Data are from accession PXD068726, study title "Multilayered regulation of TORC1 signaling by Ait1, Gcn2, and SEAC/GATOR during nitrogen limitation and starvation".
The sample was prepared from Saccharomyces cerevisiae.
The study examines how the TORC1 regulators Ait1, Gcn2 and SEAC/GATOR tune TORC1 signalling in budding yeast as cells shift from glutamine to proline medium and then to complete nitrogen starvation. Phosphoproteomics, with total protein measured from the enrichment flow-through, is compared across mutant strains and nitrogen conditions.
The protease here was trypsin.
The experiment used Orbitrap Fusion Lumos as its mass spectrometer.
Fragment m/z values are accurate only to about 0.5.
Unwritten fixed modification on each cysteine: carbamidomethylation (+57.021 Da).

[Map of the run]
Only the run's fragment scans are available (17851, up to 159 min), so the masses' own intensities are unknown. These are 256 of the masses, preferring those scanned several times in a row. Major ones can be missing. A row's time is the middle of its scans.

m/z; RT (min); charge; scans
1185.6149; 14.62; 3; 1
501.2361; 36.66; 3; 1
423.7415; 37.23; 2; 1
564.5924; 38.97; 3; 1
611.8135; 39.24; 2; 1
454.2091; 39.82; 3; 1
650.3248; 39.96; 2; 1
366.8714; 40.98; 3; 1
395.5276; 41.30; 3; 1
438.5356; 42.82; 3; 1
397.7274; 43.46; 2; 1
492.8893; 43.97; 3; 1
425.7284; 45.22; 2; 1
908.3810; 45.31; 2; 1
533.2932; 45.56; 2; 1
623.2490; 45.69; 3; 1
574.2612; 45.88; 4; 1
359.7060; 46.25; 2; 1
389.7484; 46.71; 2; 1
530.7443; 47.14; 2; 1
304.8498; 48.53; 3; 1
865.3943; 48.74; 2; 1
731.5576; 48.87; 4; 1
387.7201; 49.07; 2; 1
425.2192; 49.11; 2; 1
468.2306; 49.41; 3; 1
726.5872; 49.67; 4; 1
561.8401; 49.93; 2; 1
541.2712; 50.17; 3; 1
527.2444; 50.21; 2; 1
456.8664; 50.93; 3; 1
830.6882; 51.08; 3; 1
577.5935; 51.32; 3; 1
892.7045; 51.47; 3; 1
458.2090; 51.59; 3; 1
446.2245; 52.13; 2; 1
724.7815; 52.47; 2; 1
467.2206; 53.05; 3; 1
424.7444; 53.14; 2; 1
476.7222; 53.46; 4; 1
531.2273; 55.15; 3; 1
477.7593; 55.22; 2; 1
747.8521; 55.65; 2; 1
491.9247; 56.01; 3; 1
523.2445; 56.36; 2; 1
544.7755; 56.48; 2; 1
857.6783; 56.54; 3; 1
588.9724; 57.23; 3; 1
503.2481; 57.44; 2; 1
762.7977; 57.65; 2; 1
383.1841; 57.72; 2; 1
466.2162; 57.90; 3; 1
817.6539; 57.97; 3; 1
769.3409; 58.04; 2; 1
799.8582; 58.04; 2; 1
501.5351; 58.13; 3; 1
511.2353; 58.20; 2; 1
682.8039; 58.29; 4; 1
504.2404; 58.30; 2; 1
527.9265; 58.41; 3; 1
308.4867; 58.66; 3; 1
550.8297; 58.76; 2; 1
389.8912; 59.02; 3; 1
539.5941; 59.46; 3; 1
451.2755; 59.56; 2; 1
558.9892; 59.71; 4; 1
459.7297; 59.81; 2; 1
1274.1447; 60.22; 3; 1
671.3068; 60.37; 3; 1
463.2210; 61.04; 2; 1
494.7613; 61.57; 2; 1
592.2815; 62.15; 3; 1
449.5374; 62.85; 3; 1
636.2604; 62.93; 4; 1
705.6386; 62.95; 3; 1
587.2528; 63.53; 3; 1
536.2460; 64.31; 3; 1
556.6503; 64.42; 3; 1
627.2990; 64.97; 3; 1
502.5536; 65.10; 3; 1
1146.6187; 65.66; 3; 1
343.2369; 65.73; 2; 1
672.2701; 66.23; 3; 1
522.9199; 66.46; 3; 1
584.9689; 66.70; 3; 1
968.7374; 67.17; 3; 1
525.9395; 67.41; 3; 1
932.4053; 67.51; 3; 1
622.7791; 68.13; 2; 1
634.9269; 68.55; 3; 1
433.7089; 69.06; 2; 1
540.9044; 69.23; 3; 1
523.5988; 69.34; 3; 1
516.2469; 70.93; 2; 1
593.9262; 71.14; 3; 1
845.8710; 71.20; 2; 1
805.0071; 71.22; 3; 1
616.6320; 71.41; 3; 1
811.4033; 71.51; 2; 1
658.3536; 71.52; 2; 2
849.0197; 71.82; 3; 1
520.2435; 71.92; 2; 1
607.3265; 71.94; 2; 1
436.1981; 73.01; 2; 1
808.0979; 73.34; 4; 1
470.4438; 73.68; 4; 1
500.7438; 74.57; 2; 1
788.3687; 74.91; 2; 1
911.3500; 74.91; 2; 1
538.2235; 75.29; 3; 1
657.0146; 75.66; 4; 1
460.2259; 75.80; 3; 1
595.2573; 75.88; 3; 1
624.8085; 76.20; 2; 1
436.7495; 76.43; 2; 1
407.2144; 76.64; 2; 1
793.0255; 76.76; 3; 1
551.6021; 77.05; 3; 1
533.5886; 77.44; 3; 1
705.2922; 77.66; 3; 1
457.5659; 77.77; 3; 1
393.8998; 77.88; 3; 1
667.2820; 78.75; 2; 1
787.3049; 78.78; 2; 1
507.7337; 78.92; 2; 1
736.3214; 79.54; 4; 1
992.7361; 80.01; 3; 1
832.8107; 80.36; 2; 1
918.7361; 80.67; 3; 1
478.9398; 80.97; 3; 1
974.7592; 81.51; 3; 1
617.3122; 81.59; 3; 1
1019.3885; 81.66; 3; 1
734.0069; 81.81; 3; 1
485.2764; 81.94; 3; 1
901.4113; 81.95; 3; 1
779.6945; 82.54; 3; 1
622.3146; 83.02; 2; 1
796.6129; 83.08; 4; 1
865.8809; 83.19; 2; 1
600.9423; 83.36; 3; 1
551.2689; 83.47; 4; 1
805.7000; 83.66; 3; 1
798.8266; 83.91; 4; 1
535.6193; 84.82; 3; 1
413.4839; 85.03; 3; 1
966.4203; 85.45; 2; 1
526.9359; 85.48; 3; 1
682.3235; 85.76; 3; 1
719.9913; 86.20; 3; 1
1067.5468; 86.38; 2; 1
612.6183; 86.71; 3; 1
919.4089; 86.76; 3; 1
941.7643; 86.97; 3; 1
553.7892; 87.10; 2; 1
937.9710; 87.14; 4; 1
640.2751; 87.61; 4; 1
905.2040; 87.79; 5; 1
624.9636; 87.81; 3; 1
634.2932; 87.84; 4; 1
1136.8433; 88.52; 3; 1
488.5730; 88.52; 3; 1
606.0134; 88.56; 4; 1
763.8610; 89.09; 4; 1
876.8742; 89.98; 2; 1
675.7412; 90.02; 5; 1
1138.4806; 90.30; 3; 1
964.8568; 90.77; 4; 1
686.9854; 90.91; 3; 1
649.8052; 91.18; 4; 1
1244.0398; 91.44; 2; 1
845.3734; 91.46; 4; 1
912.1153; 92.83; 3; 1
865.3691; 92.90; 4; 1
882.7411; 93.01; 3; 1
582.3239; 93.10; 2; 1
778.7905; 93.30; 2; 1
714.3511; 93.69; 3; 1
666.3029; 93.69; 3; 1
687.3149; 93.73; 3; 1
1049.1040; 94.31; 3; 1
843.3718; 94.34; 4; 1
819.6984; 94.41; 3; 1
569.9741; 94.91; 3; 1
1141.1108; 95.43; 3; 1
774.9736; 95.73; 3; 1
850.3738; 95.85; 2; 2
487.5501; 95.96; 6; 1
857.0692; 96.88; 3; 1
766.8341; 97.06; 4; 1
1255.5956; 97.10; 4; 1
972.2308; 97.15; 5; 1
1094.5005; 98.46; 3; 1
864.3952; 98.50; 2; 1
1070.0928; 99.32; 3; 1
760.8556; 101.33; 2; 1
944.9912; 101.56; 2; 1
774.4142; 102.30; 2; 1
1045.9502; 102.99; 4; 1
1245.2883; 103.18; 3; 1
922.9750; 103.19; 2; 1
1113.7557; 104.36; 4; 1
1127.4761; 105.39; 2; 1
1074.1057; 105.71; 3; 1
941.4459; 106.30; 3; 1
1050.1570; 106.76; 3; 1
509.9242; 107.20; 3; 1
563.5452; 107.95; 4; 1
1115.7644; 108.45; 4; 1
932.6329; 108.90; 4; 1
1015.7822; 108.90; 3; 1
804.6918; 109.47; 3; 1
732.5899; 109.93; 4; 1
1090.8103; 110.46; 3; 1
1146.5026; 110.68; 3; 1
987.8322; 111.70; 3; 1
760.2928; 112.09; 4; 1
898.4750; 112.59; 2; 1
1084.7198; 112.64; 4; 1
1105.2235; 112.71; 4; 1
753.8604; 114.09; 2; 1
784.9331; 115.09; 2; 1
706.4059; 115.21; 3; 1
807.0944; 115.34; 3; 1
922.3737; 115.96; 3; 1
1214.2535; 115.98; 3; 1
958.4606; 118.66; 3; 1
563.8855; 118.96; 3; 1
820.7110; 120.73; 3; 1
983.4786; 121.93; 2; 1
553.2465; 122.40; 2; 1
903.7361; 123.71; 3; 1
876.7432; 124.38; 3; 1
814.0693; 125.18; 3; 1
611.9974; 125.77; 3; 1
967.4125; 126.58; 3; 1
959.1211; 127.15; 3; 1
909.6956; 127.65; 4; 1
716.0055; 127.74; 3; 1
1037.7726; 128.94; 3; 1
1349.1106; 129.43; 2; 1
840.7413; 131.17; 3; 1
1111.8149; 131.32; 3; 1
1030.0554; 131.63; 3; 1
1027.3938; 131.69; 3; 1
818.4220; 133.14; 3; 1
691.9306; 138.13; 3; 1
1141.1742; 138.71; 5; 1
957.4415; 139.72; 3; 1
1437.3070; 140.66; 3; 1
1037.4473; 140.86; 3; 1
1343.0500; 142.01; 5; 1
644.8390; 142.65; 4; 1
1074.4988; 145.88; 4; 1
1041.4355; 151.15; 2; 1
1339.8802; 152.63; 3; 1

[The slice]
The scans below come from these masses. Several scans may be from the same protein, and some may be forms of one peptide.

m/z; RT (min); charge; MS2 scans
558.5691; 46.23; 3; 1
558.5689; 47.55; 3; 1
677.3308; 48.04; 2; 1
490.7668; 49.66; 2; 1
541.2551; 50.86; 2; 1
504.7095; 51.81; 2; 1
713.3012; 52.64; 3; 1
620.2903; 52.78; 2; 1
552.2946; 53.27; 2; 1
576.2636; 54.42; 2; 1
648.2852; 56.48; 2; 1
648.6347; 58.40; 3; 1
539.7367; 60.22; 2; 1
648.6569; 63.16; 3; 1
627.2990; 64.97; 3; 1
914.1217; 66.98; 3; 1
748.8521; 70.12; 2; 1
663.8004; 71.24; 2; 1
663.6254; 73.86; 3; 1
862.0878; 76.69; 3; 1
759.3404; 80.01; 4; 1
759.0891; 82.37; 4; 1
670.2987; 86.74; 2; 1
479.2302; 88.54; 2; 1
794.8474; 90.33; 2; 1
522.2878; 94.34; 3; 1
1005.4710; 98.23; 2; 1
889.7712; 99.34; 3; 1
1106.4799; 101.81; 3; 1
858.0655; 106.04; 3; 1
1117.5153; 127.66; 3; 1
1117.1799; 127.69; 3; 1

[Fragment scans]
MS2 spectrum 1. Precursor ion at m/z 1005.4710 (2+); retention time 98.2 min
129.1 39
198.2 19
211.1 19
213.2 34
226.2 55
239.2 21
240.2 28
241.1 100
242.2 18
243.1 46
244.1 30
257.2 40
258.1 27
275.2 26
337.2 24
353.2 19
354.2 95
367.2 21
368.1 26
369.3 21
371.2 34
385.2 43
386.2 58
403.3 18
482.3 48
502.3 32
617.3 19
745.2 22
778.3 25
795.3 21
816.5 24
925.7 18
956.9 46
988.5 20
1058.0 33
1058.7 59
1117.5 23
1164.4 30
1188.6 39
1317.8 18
Labelled peaks: b2-H3PO4 at 241.1; b3-H3PO4 at 354.2; b4-H3PO4 at 482.3; precursor-H3PO4++ at 956.9; y3-H2O at 385.2; y2-H2O at 257.2; y1-H2O at 129.1; y11 at 1188.6; y4 at 502.3; y2 at 275.2; y7 at 816.5; y10 at 1117.5; y6 at 745.2; b7-H3PO4 at 795.3; y9 at 988.5; y5 at 617.3; y3 at 403.3
Top hit: [+42.0106]-S[+79.9663]EIQNKAETAAQDVQQK (0.99)
Source protein: Protein ZEO1 (ZEO1, Q08245)

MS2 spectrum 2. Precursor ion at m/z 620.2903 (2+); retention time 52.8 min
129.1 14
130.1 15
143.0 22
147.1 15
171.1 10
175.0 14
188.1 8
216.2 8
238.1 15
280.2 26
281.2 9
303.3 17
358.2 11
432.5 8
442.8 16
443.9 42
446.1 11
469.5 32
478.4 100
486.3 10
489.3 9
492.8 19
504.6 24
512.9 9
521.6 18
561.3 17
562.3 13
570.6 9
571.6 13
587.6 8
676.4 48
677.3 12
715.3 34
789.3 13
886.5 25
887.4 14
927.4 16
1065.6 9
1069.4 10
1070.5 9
Labelled peaks: y8-H3PO4++ at 478.4; y5 at 676.4; y7++ at 443.9; y7 at 886.5; y4 at 561.3; y2 at 303.3; y7 13C at 887.4; y1 at 175.0; y6 at 789.3; precursor-H3PO4++ at 571.6; y5 13C at 677.3; b9 at 1065.6
Top hit: VSS[+79.9663]PLDEEKR (0.85) or VS[+79.9663]SPLDEEKR (0.10)
Source protein: Uncharacterized protein JIP4 (JIP4, Q03361)

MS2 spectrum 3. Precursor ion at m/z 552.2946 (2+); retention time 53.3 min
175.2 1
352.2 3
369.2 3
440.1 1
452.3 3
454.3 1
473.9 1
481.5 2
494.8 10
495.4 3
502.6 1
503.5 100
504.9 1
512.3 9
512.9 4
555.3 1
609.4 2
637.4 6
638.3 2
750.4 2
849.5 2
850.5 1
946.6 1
Labelled peaks: precursor-H3PO4++ at 503.5; b4-H3PO4 at 452.3; y9-H3PO4 at 849.5; y8-H3PO4 at 750.4; y1 at 175.2
Top hit: RVIT[+79.9663]GGAPPR (0.99)
Source protein: Uncharacterized protein JIP4 (JIP4, Q03361)

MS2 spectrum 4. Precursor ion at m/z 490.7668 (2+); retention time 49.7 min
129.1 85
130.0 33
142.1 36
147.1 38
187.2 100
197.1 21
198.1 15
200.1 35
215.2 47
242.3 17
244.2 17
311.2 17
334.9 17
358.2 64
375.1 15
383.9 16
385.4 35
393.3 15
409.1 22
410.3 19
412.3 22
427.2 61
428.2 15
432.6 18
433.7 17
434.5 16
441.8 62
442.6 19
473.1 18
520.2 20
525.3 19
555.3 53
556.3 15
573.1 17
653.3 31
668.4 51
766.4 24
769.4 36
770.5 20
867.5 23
Labelled peaks: a2 at 187.2; y1-H2O at 129.1; y3 at 358.2; precursor-H3PO4++ at 441.8; y4-H3PO4 at 427.2; y5-H3PO4 at 555.3; y6-H3PO4 at 668.4; b2 at 215.2; y1 at 147.1; y7-H3PO4 at 769.4; y7-H3PO4++ at 385.4; y5 at 653.3; y6 at 766.4; y7 at 867.5; b2-H2O at 197.1; y7-H3PO4 13C at 770.5; b5-H3PO4 or y4 at 525.3; y2-NH3 at 244.2; y6-H3PO4++ at 334.9; y6++ at 383.9; y4-H3PO4 13C at 428.2; y5-H3PO4 13C at 556.3
Top hit: ITIKS[+79.9663]PNK (0.99)
Source protein: GTPase-activating protein BEM3 (BEM3, P32873)

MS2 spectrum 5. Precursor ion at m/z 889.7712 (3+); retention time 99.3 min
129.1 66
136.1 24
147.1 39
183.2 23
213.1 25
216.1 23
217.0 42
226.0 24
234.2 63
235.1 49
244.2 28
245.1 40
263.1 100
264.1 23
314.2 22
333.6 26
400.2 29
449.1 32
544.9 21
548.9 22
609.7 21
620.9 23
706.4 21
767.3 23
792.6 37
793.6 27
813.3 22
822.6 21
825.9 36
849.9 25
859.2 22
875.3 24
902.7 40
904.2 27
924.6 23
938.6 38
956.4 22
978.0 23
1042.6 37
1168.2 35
Labelled peaks: b2 at 263.1; y1-H2O at 129.1; y2 at 234.2; y17++ at 902.7; b2-H2O at 245.1; y1 at 147.1; b4 at 449.1; y16-H2O++ at 849.9; y2-H2O at 216.1; y16++ at 859.2
Top hit: FDADESQASASAVTDRQDDVLVISK (0.90)
Source protein: U3 small nucleolar RNA-associated protein 16 (BUD21, Q08492)

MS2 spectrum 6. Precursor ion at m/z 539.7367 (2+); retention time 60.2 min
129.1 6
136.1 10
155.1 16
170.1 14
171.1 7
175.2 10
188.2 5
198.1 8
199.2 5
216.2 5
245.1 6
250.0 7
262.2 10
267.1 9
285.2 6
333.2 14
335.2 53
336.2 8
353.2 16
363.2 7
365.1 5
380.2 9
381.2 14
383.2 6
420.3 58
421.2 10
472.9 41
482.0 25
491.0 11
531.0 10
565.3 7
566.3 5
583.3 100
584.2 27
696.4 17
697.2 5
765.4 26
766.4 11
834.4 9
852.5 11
Labelled peaks: y5 at 583.3; y4 at 420.3; y5 13C at 584.2; y7-H3PO4 at 765.4; y6 at 696.4; y3 at 333.2; y8-H3PO4 at 852.5; precursor-H3PO4++ at 491.0; y7-H3PO4 13C at 766.4; precursor-H2O++ at 531.0; y1 at 175.2; y4 13C at 421.2; y2 at 262.2; Y immonium at 136.1; b2-H2O at 198.1; y5-H2O at 565.3; y2-NH3 at 245.1; b3-H3PO4 at 285.2; y6 13C at 697.2; b2 at 216.2; b3-H2O at 365.1; a2 at 188.2
Top hit: QSS[+79.9663]IYSASR (0.80) or QS[+79.9663]SIYSASR (0.15)
Source protein: Nitrogen permease reactivator protein (NPR1, P22211)

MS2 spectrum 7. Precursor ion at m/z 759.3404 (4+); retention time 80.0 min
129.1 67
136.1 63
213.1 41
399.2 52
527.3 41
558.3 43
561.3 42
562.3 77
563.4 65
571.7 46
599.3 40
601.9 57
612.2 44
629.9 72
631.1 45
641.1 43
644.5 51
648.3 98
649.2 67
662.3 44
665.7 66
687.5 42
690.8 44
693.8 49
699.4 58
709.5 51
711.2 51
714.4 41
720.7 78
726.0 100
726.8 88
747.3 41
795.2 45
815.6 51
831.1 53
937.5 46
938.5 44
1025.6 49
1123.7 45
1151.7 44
Labelled peaks: none made
Top hit: none found

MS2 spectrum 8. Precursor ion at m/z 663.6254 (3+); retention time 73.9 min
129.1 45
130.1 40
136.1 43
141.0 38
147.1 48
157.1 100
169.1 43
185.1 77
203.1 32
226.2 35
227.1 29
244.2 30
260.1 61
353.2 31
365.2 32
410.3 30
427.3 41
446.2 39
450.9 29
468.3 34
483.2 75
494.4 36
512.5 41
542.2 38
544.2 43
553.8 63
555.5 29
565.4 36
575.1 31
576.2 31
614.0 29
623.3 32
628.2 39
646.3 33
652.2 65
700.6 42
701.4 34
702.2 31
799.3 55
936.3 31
Labelled peaks: b4-H3PO4 at 483.2; b5 at 652.2; y2 at 260.1; b6 at 799.3; y1 at 147.1; a1 or y1-H2O at 129.1; y4 at 446.2; y7++ at 410.3
Top hit: RQS[+79.9663]EAFAGQNEDEADLK as its M+1 isotope (0.99)
Source protein: Protein TOM71 (TOM71, P38825)

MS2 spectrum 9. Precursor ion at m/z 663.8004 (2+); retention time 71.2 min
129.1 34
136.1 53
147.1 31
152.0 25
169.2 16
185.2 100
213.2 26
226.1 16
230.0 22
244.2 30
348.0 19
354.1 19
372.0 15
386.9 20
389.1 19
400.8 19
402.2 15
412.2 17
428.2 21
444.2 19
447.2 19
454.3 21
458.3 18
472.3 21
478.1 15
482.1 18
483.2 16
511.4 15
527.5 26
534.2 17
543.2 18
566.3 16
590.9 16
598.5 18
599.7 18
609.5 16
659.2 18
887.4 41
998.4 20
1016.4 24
Labelled peaks: a2 at 185.2; y9-H3PO4 at 887.4; y1-H2O at 129.1; y1 at 147.1; y2 at 244.2; b2 at 213.2; y5-H3PO4 at 527.5; y10-H3PO4 at 1016.4; y9-H3PO4++ at 444.2; a5 at 458.3; y4-H3PO4 at 412.2; y2-H2O at 226.1
Top hit: LVEGSTDDS[+79.9663]VPK (0.85) or LVEGS[+79.9663]TDDSVPK (0.10)
Source protein: Autophagy-related protein 9 (ATG9, Q12142)

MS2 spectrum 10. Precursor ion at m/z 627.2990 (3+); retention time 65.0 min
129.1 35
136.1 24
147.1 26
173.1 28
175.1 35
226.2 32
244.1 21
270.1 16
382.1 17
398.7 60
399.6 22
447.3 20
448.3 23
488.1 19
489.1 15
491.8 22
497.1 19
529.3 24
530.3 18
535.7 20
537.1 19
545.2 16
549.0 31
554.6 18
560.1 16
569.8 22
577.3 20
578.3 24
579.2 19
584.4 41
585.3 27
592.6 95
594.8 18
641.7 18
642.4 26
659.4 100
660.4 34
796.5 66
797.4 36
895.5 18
Labelled peaks: y6 at 659.4; y11++ at 592.6; y7 at 796.5; y7++ at 398.7; y7 13C at 797.4; y1 at 175.1; y6 13C at 660.4; y10++ at 549.0; y8++ at 448.3; y4 at 488.1; b4 at 497.1; y8 at 895.5; precursor-H3PO4+++ at 594.8; a3 at 382.1
Top hit: QNS[+79.9663]STVSSNVHGNTIVR (0.45) or QNSS[+79.9663]TVSSNVHGNTIVR (0.40) or QNSST[+79.9663]VSSNVHGNTIVR (0.15)
Source protein: Chromatin structure-remodeling complex protein RSC30 (RSC30, P38781)

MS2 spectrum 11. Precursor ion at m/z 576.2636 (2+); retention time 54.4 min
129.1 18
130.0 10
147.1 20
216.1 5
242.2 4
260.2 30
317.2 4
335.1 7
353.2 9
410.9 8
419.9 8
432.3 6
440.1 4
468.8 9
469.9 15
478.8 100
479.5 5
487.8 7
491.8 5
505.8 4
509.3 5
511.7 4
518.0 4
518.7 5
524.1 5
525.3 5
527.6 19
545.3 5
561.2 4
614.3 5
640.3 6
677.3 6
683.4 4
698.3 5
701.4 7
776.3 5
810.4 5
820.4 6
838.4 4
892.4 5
Labelled peaks: y2 at 260.2; y1 at 147.1; precursor-H3PO4++ at 527.6; y1-H2O at 129.1; b3 at 353.2; y8++ at 468.8; y7-H3PO4 at 701.4; b3-H2O at 335.1; y4 at 432.3; y5 at 545.3; y6-H3PO4 at 614.3; b5-H3PO4 at 509.3; b8 at 892.4; b2 at 216.1; y2-H2O at 242.2; b4 at 440.1; y8-H3PO4 at 838.4
Top hit: SQHSS[+79.9663]IGDLK (0.95) or SQHS[+79.9663]SIGDLK (0.05)
Source protein: Nitrogen permease reactivator protein (NPR1, P22211)

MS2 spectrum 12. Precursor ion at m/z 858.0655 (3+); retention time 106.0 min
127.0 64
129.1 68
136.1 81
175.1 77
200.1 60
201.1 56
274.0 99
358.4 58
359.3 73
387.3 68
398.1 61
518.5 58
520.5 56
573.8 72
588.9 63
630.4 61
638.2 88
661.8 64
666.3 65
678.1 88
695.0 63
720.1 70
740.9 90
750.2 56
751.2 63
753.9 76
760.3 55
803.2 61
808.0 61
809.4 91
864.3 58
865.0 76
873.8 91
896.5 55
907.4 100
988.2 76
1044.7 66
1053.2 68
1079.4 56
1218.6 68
Labelled peaks: y9 at 907.4; b3-H3PO4 at 274.0; y17++ or y24+++ at 809.4; y18++ at 873.8; b13++ at 678.1; y1 at 175.1; y20++ at 988.2; b4-H3PO4 at 387.3; y12 at 1218.6; y21++ or y10 at 1044.7; y13++ at 666.3; y14++ at 695.0
Top hit: FGS[+79.9663]LINDQGTAGLSSHGGSFAAQNR (0.90)
Source protein: Nitrogen permease reactivator protein (NPR1, P22211)

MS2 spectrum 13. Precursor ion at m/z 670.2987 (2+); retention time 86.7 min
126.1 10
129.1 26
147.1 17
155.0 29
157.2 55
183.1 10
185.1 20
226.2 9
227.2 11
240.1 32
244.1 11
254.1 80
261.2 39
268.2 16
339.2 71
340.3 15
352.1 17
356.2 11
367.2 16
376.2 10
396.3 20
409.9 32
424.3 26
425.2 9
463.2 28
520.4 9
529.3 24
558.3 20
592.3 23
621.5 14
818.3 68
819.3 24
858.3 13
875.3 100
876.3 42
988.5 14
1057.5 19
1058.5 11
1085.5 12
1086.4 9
Labelled peaks: y8 at 875.3; b3-H3PO4 at 254.1; y7 at 818.3; a2 at 157.2; y8 13C at 876.3; y2 at 261.2; y7++ at 409.9; y4 at 463.2; b5-H3PO4 at 424.3; y1-H2O at 129.1; y10-H3PO4++ at 529.3; y7 13C at 819.3; y5 at 592.3; b2 at 185.1; y10-H3PO4 at 1057.5; b3 at 352.1; y1 at 147.1; b4-H3PO4 at 367.2; precursor-H3PO4++ at 621.5; y9 at 988.5; y8-NH3 at 858.3; y2-NH3 at 244.1; y10-H3PO4 13C at 1058.5; y3 at 376.2; b5-H3PO4 13C at 425.2
Top hit: ALS[+79.9663]LGPEESDNK (0.99)
Source protein: Uncharacterized protein JIP4 (JIP4, Q03361)

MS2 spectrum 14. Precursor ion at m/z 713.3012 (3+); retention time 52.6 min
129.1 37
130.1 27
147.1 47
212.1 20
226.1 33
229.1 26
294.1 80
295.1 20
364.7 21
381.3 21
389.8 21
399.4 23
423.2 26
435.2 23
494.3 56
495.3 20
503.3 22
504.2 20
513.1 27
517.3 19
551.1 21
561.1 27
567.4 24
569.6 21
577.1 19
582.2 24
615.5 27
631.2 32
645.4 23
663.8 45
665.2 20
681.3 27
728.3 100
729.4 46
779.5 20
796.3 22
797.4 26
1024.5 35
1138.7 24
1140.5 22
Labelled peaks: y6 at 728.3; y2 at 294.1; y4 at 494.3; y1 at 147.1; y6 13C at 729.4; y1-H2O at 129.1; b2-NH3 at 226.1; y5 at 631.2; y7-H3PO4 at 797.4; y3 at 423.2; y7-H3PO4++ at 399.4; b7-NH3 at 796.3; y10 at 1140.5; y6++ at 364.7; y3++ at 212.1; y4 13C at 495.3
Top hit: QNNNNNNANSGTS[+79.9663]PHAEFK (0.80)
Source protein: GTPase-activating protein SAC7 (SAC7, P17121), if the peptide is right

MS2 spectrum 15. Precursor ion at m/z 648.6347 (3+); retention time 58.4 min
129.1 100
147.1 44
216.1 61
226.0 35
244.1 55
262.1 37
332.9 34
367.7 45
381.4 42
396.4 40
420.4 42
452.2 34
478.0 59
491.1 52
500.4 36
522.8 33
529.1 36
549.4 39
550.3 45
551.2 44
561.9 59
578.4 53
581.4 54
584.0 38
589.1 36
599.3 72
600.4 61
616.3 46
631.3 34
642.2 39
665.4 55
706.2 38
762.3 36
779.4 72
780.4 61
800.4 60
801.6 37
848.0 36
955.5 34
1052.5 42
Labelled peaks: y8 at 779.4; b2 at 216.1; b10-H3PO4++ at 478.0; y7 at 665.4; y6 at 578.4; y5 at 491.1; precursor-H3PO4+++ at 616.3; b10 at 1052.5; y4 at 420.4; y2 at 262.1
Top hit: SKPSS[+79.9663]PTATDINSSASASR (0.50) or SKPSSPTAT[+79.9663]DINSSASASR (0.20) or SKPSSPT[+79.9663]ATDINSSASASR (0.15) or SKPS[+79.9663]SPTATDINSSASASR (0.15)
Source protein: Uncharacterized protein JIP4 (JIP4, Q03361)

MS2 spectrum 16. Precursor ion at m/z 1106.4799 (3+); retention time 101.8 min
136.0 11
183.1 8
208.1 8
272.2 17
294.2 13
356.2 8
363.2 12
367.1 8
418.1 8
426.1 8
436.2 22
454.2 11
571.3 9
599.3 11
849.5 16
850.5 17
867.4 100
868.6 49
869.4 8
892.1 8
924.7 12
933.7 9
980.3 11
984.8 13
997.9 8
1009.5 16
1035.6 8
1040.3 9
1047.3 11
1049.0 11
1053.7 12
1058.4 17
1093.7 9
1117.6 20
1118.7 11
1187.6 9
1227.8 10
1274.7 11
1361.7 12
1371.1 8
Labelled peaks: y8 at 867.4; y8 13C at 868.6; y10 at 1117.6; y2 at 272.2; y8-H2O at 849.5; y10 13C at 1118.7; b5-NH3 at 454.2; y9 at 980.3; Y immonium at 136.0; b22++ at 1274.7; y18-H3PO4++ at 933.7; y26+++ at 997.9; b4-NH3 at 367.1; b2-H2O at 208.1; a4 at 356.2
Top hit: QPTGSYT[+79.9663]DNFYGS[+79.9663]PSSVHDHLPPSQSVPR (0.20) or QPTGSYT[+79.9663]DNFYGSPSS[+79.9663]VHDHLPPSQSVPR (0.10) or QPTGS[+79.9663]YTDNFYGS[+79.9663]PSSVHDHLPPSQSVPR (0.10) or QPTGSYTDNFYGS[+79.9663]PSS[+79.9663]VHDHLPPSQSVPR (0.05)
Source protein: Nitrogen permease reactivator protein (NPR1, P22211), if the peptide is right

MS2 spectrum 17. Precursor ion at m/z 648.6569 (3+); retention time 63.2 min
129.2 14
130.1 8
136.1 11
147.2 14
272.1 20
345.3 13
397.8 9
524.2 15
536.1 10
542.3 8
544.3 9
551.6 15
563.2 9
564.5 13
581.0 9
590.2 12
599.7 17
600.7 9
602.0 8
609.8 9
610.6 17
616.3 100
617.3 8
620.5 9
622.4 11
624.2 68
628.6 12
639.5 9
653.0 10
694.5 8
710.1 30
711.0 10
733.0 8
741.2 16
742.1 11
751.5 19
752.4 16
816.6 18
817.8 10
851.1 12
Labelled peaks: precursor-H3PO4+++ at 616.3; b12++ at 710.1; b13-H3PO4++ at 751.5; y12++ at 741.2; y1 at 147.2; a1 or y1-H2O at 129.2; y3 at 345.3; Y immonium at 136.1; b11++ at 653.0; b7++ at 397.8; y5-H3PO4 at 542.3
Top hit: RPPLSSRPYSYNT[+79.9663]PTK (0.85)
Source protein: GTPase-activating protein SAC7 (SAC7, P17121)

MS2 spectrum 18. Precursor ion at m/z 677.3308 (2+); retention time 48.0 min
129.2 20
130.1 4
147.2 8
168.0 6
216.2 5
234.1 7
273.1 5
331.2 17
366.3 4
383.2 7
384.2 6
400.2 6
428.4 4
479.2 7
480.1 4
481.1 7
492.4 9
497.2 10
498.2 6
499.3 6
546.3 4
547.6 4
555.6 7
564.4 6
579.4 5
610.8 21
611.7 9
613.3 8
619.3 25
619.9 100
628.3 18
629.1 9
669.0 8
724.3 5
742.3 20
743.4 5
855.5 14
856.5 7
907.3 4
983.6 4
Labelled peaks: y1-H2O at 129.2; y7-H3PO4 at 742.3; precursor-H3PO4++ at 628.3; y3 at 331.2; y8-H3PO4 at 855.5; b5-NH3 at 497.2; y9-H3PO4++ at 492.4; y1 at 147.2; y6-H3PO4 at 613.3; b8 at 856.5; y2 at 234.1; b4-H2O at 383.2; b2-H2O at 168.0; y4-H3PO4 at 400.2; y4 at 498.2; y11-H3PO4++ at 564.4; y5-H3PO4 at 499.3; y7-H3PO4 13C at 743.4; b3 at 273.1; y9-H3PO4 at 983.6; y8-H3PO4++ at 428.4
Top hit: QGSKIENVS[+79.9663]PSK (0.99)
Source protein: GTPase-activating protein SAC7 (SAC7, P17121)

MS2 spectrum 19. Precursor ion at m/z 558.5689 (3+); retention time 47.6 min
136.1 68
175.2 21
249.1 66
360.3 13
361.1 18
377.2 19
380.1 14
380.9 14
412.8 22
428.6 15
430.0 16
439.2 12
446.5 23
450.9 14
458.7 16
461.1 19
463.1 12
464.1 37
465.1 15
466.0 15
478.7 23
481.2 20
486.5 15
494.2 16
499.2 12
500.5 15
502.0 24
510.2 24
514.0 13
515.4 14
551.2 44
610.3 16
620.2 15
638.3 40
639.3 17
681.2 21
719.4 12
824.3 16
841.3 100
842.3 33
Labelled peaks: y5 at 551.2; y6 at 638.3; y4 at 464.1; b9-H3PO4++ at 412.8; y1 at 175.2; b4-H2O at 461.1; y3 at 377.2; y6 13C at 639.3; b5-H3PO4 at 494.2; y6-H2O at 620.2; y4 13C at 465.1
Top hit: SS[+79.9663]SHIGSVSNSSSSDR (0.30) or S[+79.9663]SSHIGSVSNSSSSDR (0.30) or SSS[+79.9663]HIGSVSNSSSSDR (0.20) or SSSHIGSVS[+79.9663]NSSSSDR (0.05)
Source protein: Nitrogen permease reactivator protein (NPR1, P22211)

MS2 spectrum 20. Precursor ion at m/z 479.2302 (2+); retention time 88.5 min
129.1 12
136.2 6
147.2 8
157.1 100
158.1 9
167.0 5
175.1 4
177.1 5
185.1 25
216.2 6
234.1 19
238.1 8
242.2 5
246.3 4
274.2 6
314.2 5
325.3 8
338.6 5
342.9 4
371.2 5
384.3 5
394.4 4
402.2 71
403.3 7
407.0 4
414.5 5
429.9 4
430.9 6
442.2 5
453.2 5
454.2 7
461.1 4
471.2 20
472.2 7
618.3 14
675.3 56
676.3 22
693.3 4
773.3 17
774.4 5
Labelled peaks: a2 at 157.1; y4 at 402.2; y7-H3PO4 at 675.3; b2 at 185.1; y7-H3PO4 13C at 676.3; y2 at 234.1; y7 at 773.3; y6-H3PO4 at 618.3; y1-H2O at 129.1; y1 at 147.2; y4 13C at 403.3; y2-H2O at 216.2; b3 at 242.2; y7 13C at 774.4; b4-H2O at 371.2; b2-H2O at 167.0; y4-H2O at 384.3
Top hit: ALGFS[+79.9663]PASK (0.99)
Source protein: GTPase-activating protein BEM3 (BEM3, P32873)

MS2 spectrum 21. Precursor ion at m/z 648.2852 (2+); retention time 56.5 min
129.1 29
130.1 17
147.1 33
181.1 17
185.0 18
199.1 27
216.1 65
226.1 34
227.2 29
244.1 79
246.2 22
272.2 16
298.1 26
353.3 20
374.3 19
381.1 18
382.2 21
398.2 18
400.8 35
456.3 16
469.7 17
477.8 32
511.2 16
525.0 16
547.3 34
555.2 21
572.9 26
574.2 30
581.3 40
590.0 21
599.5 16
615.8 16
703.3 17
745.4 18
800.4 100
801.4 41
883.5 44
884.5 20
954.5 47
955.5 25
Labelled peaks: y7 at 800.4; b2 at 244.1; a2 at 216.1; y9-H3PO4 at 954.5; y8-H3PO4 at 883.5; y7 13C at 801.4; y7++ at 400.8; b2-H2O at 226.1; y1 at 147.1; y9-H3PO4++ at 477.8; y5 at 574.2; y1-H2O at 129.1; b3-NH3 at 298.1; y9-H3PO4 13C at 955.5; y2 at 246.2; y8-H3PO4 13C at 884.5; y3 at 374.3; b4-H3PO4 at 398.2; y6 at 703.3; precursor-H3PO4++ at 599.5
Top hit: NEAT[+79.9663]PEAEQVK (0.99)
Source protein: Protein ZEO1 (ZEO1, Q08245)

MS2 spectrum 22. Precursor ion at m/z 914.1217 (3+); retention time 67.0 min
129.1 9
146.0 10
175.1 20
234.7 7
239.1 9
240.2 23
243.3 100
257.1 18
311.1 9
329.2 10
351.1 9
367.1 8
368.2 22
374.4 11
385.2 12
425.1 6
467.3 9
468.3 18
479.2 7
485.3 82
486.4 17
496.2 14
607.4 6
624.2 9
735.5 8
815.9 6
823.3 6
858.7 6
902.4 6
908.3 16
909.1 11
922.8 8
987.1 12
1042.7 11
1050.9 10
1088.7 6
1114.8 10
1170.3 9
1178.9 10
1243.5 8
Labelled peaks: y4++ at 243.3; y4 at 485.3; b2-NH3 at 240.2; b3-NH3 at 368.2; y1 at 175.1; b2 at 257.1; y4-NH3 at 468.3; y4 13C at 486.4; precursor-H2O+++ at 908.3; b4-NH3 at 496.2; b3 at 385.2; y6++ at 374.4; y18++ at 1114.8; y17++ at 1050.9; y19++ at 1178.9; y4-H2O at 467.3; b5-NH3 at 624.2; b2-H2O at 239.1; b2++ at 129.1; y15++ at 922.8; b3-H2O at 367.1; y14++ at 858.7
Top hit: QQQQQQQQQQQQQQSIFDPGRR (0.90)
Source protein: Uncharacterized protein YLR177W (YLR177W, Q06251)

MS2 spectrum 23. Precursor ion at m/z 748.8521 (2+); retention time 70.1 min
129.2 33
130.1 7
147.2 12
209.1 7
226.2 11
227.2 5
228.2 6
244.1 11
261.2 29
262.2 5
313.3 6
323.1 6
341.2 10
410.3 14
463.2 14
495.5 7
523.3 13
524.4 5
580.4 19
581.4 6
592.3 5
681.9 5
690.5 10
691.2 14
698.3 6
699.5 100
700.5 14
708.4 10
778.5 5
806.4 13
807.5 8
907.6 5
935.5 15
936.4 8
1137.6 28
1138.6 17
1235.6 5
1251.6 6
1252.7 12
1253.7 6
Labelled peaks: precursor-H3PO4++ at 699.5; a1 at 129.2; y2 at 261.2; b11-H3PO4 at 1137.6; b6-H3PO4 at 580.4; b11-H3PO4 13C at 1138.6; b9-H3PO4 at 935.5; b4-H3PO4 at 410.3; y4 at 463.2; b8-H3PO4 at 806.4; b5-H3PO4 at 523.3; y1 at 147.2; y2-NH3 at 244.1; b3 at 341.2; b8-H3PO4 13C at 807.5; b9-H3PO4 13C at 936.4; b12-H3PO4 at 1251.6; b3-H2O at 323.1; a3 at 313.3; b2 at 228.2; b6-H3PO4 13C at 581.4; b11 at 1235.6; y5 at 592.3; b5-H3PO4 13C at 524.4
Top hit: RALS[+79.9663]LGPEESDNK as its M+1 isotope (0.99)
Source protein: Uncharacterized protein JIP4 (JIP4, Q03361)

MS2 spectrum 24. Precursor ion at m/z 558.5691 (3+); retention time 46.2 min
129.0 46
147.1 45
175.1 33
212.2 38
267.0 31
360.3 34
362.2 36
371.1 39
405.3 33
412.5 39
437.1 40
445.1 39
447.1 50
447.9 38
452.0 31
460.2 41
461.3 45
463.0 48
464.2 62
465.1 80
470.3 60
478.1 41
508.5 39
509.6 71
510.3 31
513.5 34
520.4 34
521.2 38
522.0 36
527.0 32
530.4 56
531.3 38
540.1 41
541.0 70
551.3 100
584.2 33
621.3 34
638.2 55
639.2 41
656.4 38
Labelled peaks: y5 at 551.3; y4 at 464.2; y6 or y12++ at 638.2; a2 at 147.1; y8++ at 460.2; b7 at 656.4; b11-H3PO4++ at 513.5; y1 or b2 at 175.1
Top hit: SSSHIGSVS[+79.9663]NSSSSDR (0.65) or S[+79.9663]SSHIGSVSNSSSSDR (0.05)
Source protein: Nitrogen permease reactivator protein (NPR1, P22211), if the peptide is right

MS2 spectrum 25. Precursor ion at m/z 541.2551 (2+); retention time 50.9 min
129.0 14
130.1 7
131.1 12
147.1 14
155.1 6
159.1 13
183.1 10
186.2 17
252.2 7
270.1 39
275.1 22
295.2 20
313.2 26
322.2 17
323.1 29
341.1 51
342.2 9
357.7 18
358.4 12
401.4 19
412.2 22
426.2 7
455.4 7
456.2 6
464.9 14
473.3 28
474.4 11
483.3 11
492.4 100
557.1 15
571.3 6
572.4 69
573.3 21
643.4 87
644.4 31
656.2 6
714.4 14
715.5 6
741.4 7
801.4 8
Labelled peaks: precursor-H3PO4++ at 492.4; y6-H3PO4 at 643.4; y5-H3PO4 at 572.4; b4 at 341.1; b3 at 270.1; y6-H3PO4 13C at 644.4; b4-H2O at 323.1; y4-H3PO4 at 473.3; a4 at 313.2; y2 at 275.1; b5 at 412.2; y5-H3PO4 13C at 573.3; y8-H3PO4++ at 401.4; y7-H3PO4++ at 357.7; y6-H3PO4++ at 322.2; y1-H2O at 129.0; y7-H3PO4 at 714.4; y1 at 147.1; y4-H3PO4 13C at 474.4; b2 at 183.1; y8-H3PO4 at 801.4; b3-H2O at 252.2; y6 at 741.4; y4 at 571.3; y7-H3PO4 13C at 715.5; a2 at 155.1
Top hit: [-17.0265]-QASAAVS[+79.9663]EKK (0.99)
Source protein: Protein ZEO1 (ZEO1, Q08245)

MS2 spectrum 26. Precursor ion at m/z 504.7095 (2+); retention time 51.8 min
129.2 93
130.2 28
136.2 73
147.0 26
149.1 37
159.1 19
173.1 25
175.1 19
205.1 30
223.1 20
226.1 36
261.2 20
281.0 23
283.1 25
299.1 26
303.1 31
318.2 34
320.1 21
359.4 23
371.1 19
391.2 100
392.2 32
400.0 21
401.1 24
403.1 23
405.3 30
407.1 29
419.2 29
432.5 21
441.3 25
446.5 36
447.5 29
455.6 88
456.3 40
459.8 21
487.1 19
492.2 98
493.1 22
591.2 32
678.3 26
Labelled peaks: y5 at 492.2; y1-H2O at 129.2; precursor-H3PO4++ at 455.6; Y immonium at 136.2; y3 at 318.2; y6 at 591.2; a2 at 303.1; y4 at 405.3; b4-H3PO4 at 419.2; y1 at 147.0; y7 at 678.3; y5 13C at 493.1; b3-H3PO4 at 320.1; b3-H2O at 400.0; y2 at 261.2
Top hit: S[+79.9663]YSVSSGNK (0.98)
Source protein: Uncharacterized protein JIP4 (JIP4, Q03361)

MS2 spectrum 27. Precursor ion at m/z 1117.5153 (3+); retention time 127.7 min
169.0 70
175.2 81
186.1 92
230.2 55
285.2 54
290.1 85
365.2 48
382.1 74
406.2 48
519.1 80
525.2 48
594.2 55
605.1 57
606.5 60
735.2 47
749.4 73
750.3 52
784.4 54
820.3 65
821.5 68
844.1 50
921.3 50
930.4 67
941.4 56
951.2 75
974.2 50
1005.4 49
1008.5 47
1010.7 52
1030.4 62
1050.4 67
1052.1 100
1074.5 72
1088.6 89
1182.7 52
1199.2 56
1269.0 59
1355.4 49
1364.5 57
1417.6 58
Labelled peaks: b2 at 186.1; y2 at 290.1; y1 at 175.2; b4 at 382.1; y7 at 749.4; y20++ at 1074.5; b2-NH3 at 169.0; y8 at 820.3; y5 at 605.1; b3 at 285.2; y12 at 1182.7; y9 at 921.3; b11-H3PO4 at 1005.4; b4-NH3 at 365.2; y10 at 1008.5
Top hit: ANVPVPGS[+79.9663]VTTVTQIYSEEDSSSTAGSSLDDR as its M+1 isotope (0.30) or ANVPVPGSVT[+79.9663]TVTQIYSEEDSSSTAGSSLDDR as its M+1 isotope (0.25) or ANVPVPGSVTTVTQIYS[+79.9663]EEDSSSTAGSSLDDR as its M+1 isotope (0.10) or ANVPVPGSVTT[+79.9663]VTQIYSEEDSSSTAGSSLDDR as its M+1 isotope (0.10)
Source protein: Nitrogen permease reactivator protein (NPR1, P22211), if the peptide is right

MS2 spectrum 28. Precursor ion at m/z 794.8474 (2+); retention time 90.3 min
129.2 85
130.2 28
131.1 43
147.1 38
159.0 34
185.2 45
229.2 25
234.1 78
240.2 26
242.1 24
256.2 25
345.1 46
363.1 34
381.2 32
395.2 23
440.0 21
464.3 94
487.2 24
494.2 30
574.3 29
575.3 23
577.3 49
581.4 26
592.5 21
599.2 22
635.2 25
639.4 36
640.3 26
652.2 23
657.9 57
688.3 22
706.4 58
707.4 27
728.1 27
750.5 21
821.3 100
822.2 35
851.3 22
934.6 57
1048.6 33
Labelled peaks: y7 at 821.3; y4 at 464.3; y1-H2O at 129.2; y2 at 234.1; y6 at 706.4; y8 at 934.6; y5 at 577.3; a2 at 131.1; y1 at 147.1; y7 13C at 822.2; b2 at 159.0; y3 at 363.1; y9 at 1048.6; y6 13C at 707.4; b3-H3PO4 at 242.1; y6-H2O at 688.3; y13-H2O++ at 750.5
Top hit: AST[+79.9663]SNNLDELTESK (0.65) or ASTS[+79.9663]NNLDELTESK (0.20) or AS[+79.9663]TSNNLDELTESK (0.10)
Source protein: GTPase-activating protein BEM3 (BEM3, P32873)

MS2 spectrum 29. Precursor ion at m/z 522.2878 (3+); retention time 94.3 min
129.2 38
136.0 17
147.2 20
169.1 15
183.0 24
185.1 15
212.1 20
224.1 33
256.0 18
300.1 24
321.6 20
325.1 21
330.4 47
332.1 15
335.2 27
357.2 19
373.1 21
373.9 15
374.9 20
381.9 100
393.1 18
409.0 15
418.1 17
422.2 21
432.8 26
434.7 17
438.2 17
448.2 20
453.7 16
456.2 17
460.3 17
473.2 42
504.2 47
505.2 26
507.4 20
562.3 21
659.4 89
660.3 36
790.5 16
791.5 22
Labelled peaks: y6 or b12++ at 659.4; y6++ at 330.4; y1-H2O at 129.2; y3 at 335.2; y5 at 562.3; b3 at 325.1; y4 at 448.2; y1 at 147.2; b4 at 438.2; b8++ or b9-H3PO4++ at 453.7
Top hit: KPVLTS[+79.9663]SLPNLSTK (0.45) or KPVLTSS[+79.9663]LPNLSTK (0.30) or KPVLT[+79.9663]SSLPNLSTK (0.25)
Source protein: GTPase-activating protein BEM3 (BEM3, P32873)

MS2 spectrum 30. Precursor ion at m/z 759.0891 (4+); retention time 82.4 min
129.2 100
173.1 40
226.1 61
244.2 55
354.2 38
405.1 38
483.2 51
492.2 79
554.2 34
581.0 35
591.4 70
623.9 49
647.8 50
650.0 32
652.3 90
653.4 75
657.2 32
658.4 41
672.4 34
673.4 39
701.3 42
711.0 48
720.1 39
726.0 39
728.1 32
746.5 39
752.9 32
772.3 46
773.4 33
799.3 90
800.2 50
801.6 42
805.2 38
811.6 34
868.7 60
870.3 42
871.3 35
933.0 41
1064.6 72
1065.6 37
Labelled peaks: a1 or y1-H2O at 129.2; b6 at 799.3; b5 at 652.3; y5 at 492.2; y11 at 1064.6; y6 at 591.4; y17++ at 868.7; b4-H3PO4 at 483.2; b6 13C at 800.2; y14++ at 711.0; b7-H3PO4 or b13++ at 772.3; b6-H3PO4 at 701.3; b7 at 870.3; b12-H3PO4++ at 658.4; y18++ at 933.0; y15++ at 746.5; b3-H3PO4 at 354.2; y4 at 405.1; y11 13C at 1065.6; b11++ at 650.0
Top hit: RQS[+79.9663]EAFAGQNEDEADLKDDGSVVSGSNK (0.99)
Source protein: Protein TOM71 (TOM71, P38825)

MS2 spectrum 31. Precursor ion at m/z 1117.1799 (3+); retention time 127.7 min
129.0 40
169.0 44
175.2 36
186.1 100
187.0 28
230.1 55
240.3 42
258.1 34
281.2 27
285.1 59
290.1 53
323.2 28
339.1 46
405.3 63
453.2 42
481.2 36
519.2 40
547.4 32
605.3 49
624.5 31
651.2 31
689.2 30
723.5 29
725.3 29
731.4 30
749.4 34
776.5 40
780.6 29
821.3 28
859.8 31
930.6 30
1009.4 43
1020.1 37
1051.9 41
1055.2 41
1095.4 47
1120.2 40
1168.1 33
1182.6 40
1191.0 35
Labelled peaks: b2 at 186.1; y3 at 405.3; b3 at 285.1; y2 at 290.1; y5 at 605.3; y11 at 1095.4; y12 at 1182.6; b5 at 481.2; y1 at 175.2; y7 at 749.4; b9 at 821.3
Top hit: ANVPVPGSVTTVTQIYS[+79.9663]EEDSSSTAGSSLDDR (0.15) or ANVPVPGSVTTVTQIY[+79.9663]SEEDSSSTAGSSLDDR (0.15) or ANVPVPGSVTT[+79.9663]VTQIYSEEDSSSTAGSSLDDR (0.10) or ANVPVPGSVTTVT[+79.9663]QIYSEEDSSSTAGSSLDDR (0.10)
Source protein: Nitrogen permease reactivator protein (NPR1, P22211), if the peptide is right

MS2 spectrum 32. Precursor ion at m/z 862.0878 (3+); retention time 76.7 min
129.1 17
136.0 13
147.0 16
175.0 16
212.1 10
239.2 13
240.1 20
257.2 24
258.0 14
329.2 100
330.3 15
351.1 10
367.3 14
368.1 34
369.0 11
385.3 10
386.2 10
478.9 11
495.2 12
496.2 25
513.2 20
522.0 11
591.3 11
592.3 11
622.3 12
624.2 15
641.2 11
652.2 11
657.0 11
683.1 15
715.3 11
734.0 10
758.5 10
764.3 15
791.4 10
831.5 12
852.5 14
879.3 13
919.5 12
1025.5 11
Compared with scan 22, the neutral mass is about 156.10 Da lighter. Shared peaks include that scan's b2, b3 and y1. Shifted by that mass: scan 22's y4 to 329.2 (y3 here).
Labelled peaks: y3 at 329.2; b3-NH3 at 368.1; b2 at 257.2; b4 at 513.2; b2-NH3 at 240.1; y1 at 175.0; b3-H2O at 367.3; b2-H2O at 239.2; b4-H2O at 495.2; y8 at 919.5; b3-NH3 13C at 369.0; y11++ at 652.2; b8 at 1025.5; y5 at 591.3; b5 or b10++ at 641.2; y7 at 791.4; b3 at 385.3
Top hit: QQQQQQQQQQQQQQSIFDPGR (0.99)
Source protein: Uncharacterized protein YLR177W (YLR177W, Q06251)

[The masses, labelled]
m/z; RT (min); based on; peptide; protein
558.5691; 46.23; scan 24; SSSHIGSVS[+79.9663]NSSSSDR (uncertain); NPR1, if the peptide is right
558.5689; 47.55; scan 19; SS[+79.9663]SHIGSVSNSSSSDR (site uncertain); NPR1
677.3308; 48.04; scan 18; QGSKIENVS[+79.9663]PSK; SAC7
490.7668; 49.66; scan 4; ITIKS[+79.9663]PNK; BEM3
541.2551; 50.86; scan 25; [-17.0265]-QASAAVS[+79.9663]EKK; ZEO1
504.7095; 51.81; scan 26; S[+79.9663]YSVSSGNK; JIP4
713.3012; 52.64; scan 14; QNNNNNNANSGTS[+79.9663]PHAEFK (uncertain); SAC7, if the peptide is right
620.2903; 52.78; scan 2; VSS[+79.9663]PLDEEKR (site uncertain); JIP4
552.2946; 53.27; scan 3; RVIT[+79.9663]GGAPPR; JIP4
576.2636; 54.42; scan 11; SQHSS[+79.9663]IGDLK (site uncertain); NPR1
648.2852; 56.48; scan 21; NEAT[+79.9663]PEAEQVK; ZEO1
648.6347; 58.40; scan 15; SKPSS[+79.9663]PTATDINSSASASR (site uncertain); JIP4
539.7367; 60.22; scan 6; QSS[+79.9663]IYSASR (site uncertain); NPR1
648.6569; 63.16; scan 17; RPPLSSRPYSYNT[+79.9663]PTK; SAC7
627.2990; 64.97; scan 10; QNS[+79.9663]STVSSNVHGNTIVR (site uncertain); RSC30
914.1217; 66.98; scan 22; QQQQQQQQQQQQQQSIFDPGRR; YLR177W
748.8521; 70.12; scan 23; RALS[+79.9663]LGPEESDNK as its M+1 isotope; JIP4
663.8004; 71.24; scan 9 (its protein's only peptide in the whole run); LVEGSTDDS[+79.9663]VPK (site uncertain); ATG9 (rests on one peptide)
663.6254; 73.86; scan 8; RQS[+79.9663]EAFAGQNEDEADLK as its M+1 isotope; TOM71
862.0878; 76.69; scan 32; QQQQQQQQQQQQQQSIFDPGR; YLR177W
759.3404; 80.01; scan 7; unassigned; -
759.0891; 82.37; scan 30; RQS[+79.9663]EAFAGQNEDEADLKDDGSVVSGSNK; TOM71
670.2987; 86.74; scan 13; ALS[+79.9663]LGPEESDNK; JIP4
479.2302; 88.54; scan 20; ALGFS[+79.9663]PASK; BEM3
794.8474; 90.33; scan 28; AST[+79.9663]SNNLDELTESK (site uncertain); BEM3
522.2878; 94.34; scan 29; KPVLTS[+79.9663]SLPNLSTK (site uncertain); BEM3
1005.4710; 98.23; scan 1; [+42.0106]-S[+79.9663]EIQNKAETAAQDVQQK; ZEO1
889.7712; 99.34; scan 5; FDADESQASASAVTDRQDDVLVISK; BUD21
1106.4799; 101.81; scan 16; QPTGSYT[+79.9663]DNFYGS[+79.9663]PSSVHDHLPPSQSVPR (only a guess); NPR1, if the peptide is right
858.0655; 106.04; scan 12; FGS[+79.9663]LINDQGTAGLSSHGGSFAAQNR; NPR1
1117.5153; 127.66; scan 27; ANVPVPGS[+79.9663]VTTVTQIYSEEDSSSTAGSSLDDR as its M+1 isotope (only a guess); NPR1, if the peptide is right
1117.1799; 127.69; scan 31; ANVPVPGSVTTVTQIYS[+79.9663]EEDSSSTAGSSLDDR (only a guess); NPR1, if the peptide is right

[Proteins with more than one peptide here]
- Scans 1, 21 and 25: 3 peptides of Protein ZEO1 (ZEO1, Q08245). These scans cover residues 2-18, 46-56 and 83-92 of its 113 residues.
- Scans 2, 3, 13, 15, 23 and 26: 6 peptides of Uncharacterized protein JIP4 (JIP4, Q03361). These scans cover residues 84-93, 357-369, 659-668, 705-723 and 787-795 of its 876 residues.
- Scans 4, 20, 28 and 29: 4 peptides of GTPase-activating protein BEM3 (BEM3, P32873). These scans cover residues 218-225, 258-271, 320-328 and 417-430 of its 1128 residues.
- Scans 6, 11, 12 and 19: 4 peptides of Nitrogen permease reactivator protein (NPR1, P22211). These scans cover residues 45-60, 123-147, 315-323 and 353-362 of its 790 residues. Scans 16, 24, 27 and 31 may belong here too.
- Scans 8 and 30: 2 peptides of Protein TOM71 (TOM71, P38825). These scans cover residues 53-80 of its 639 residues.
- Scans 17 and 18: 2 peptides of GTPase-activating protein SAC7 (SAC7, P17121). These scans cover residues 8-19 and 61-76 of its 654 residues. Scan 14 may belong here too.
- Scans 22 and 32: 2 peptides of Uncharacterized protein YLR177W (YLR177W, Q06251). These scans cover residues 156-177 of its 628 residues.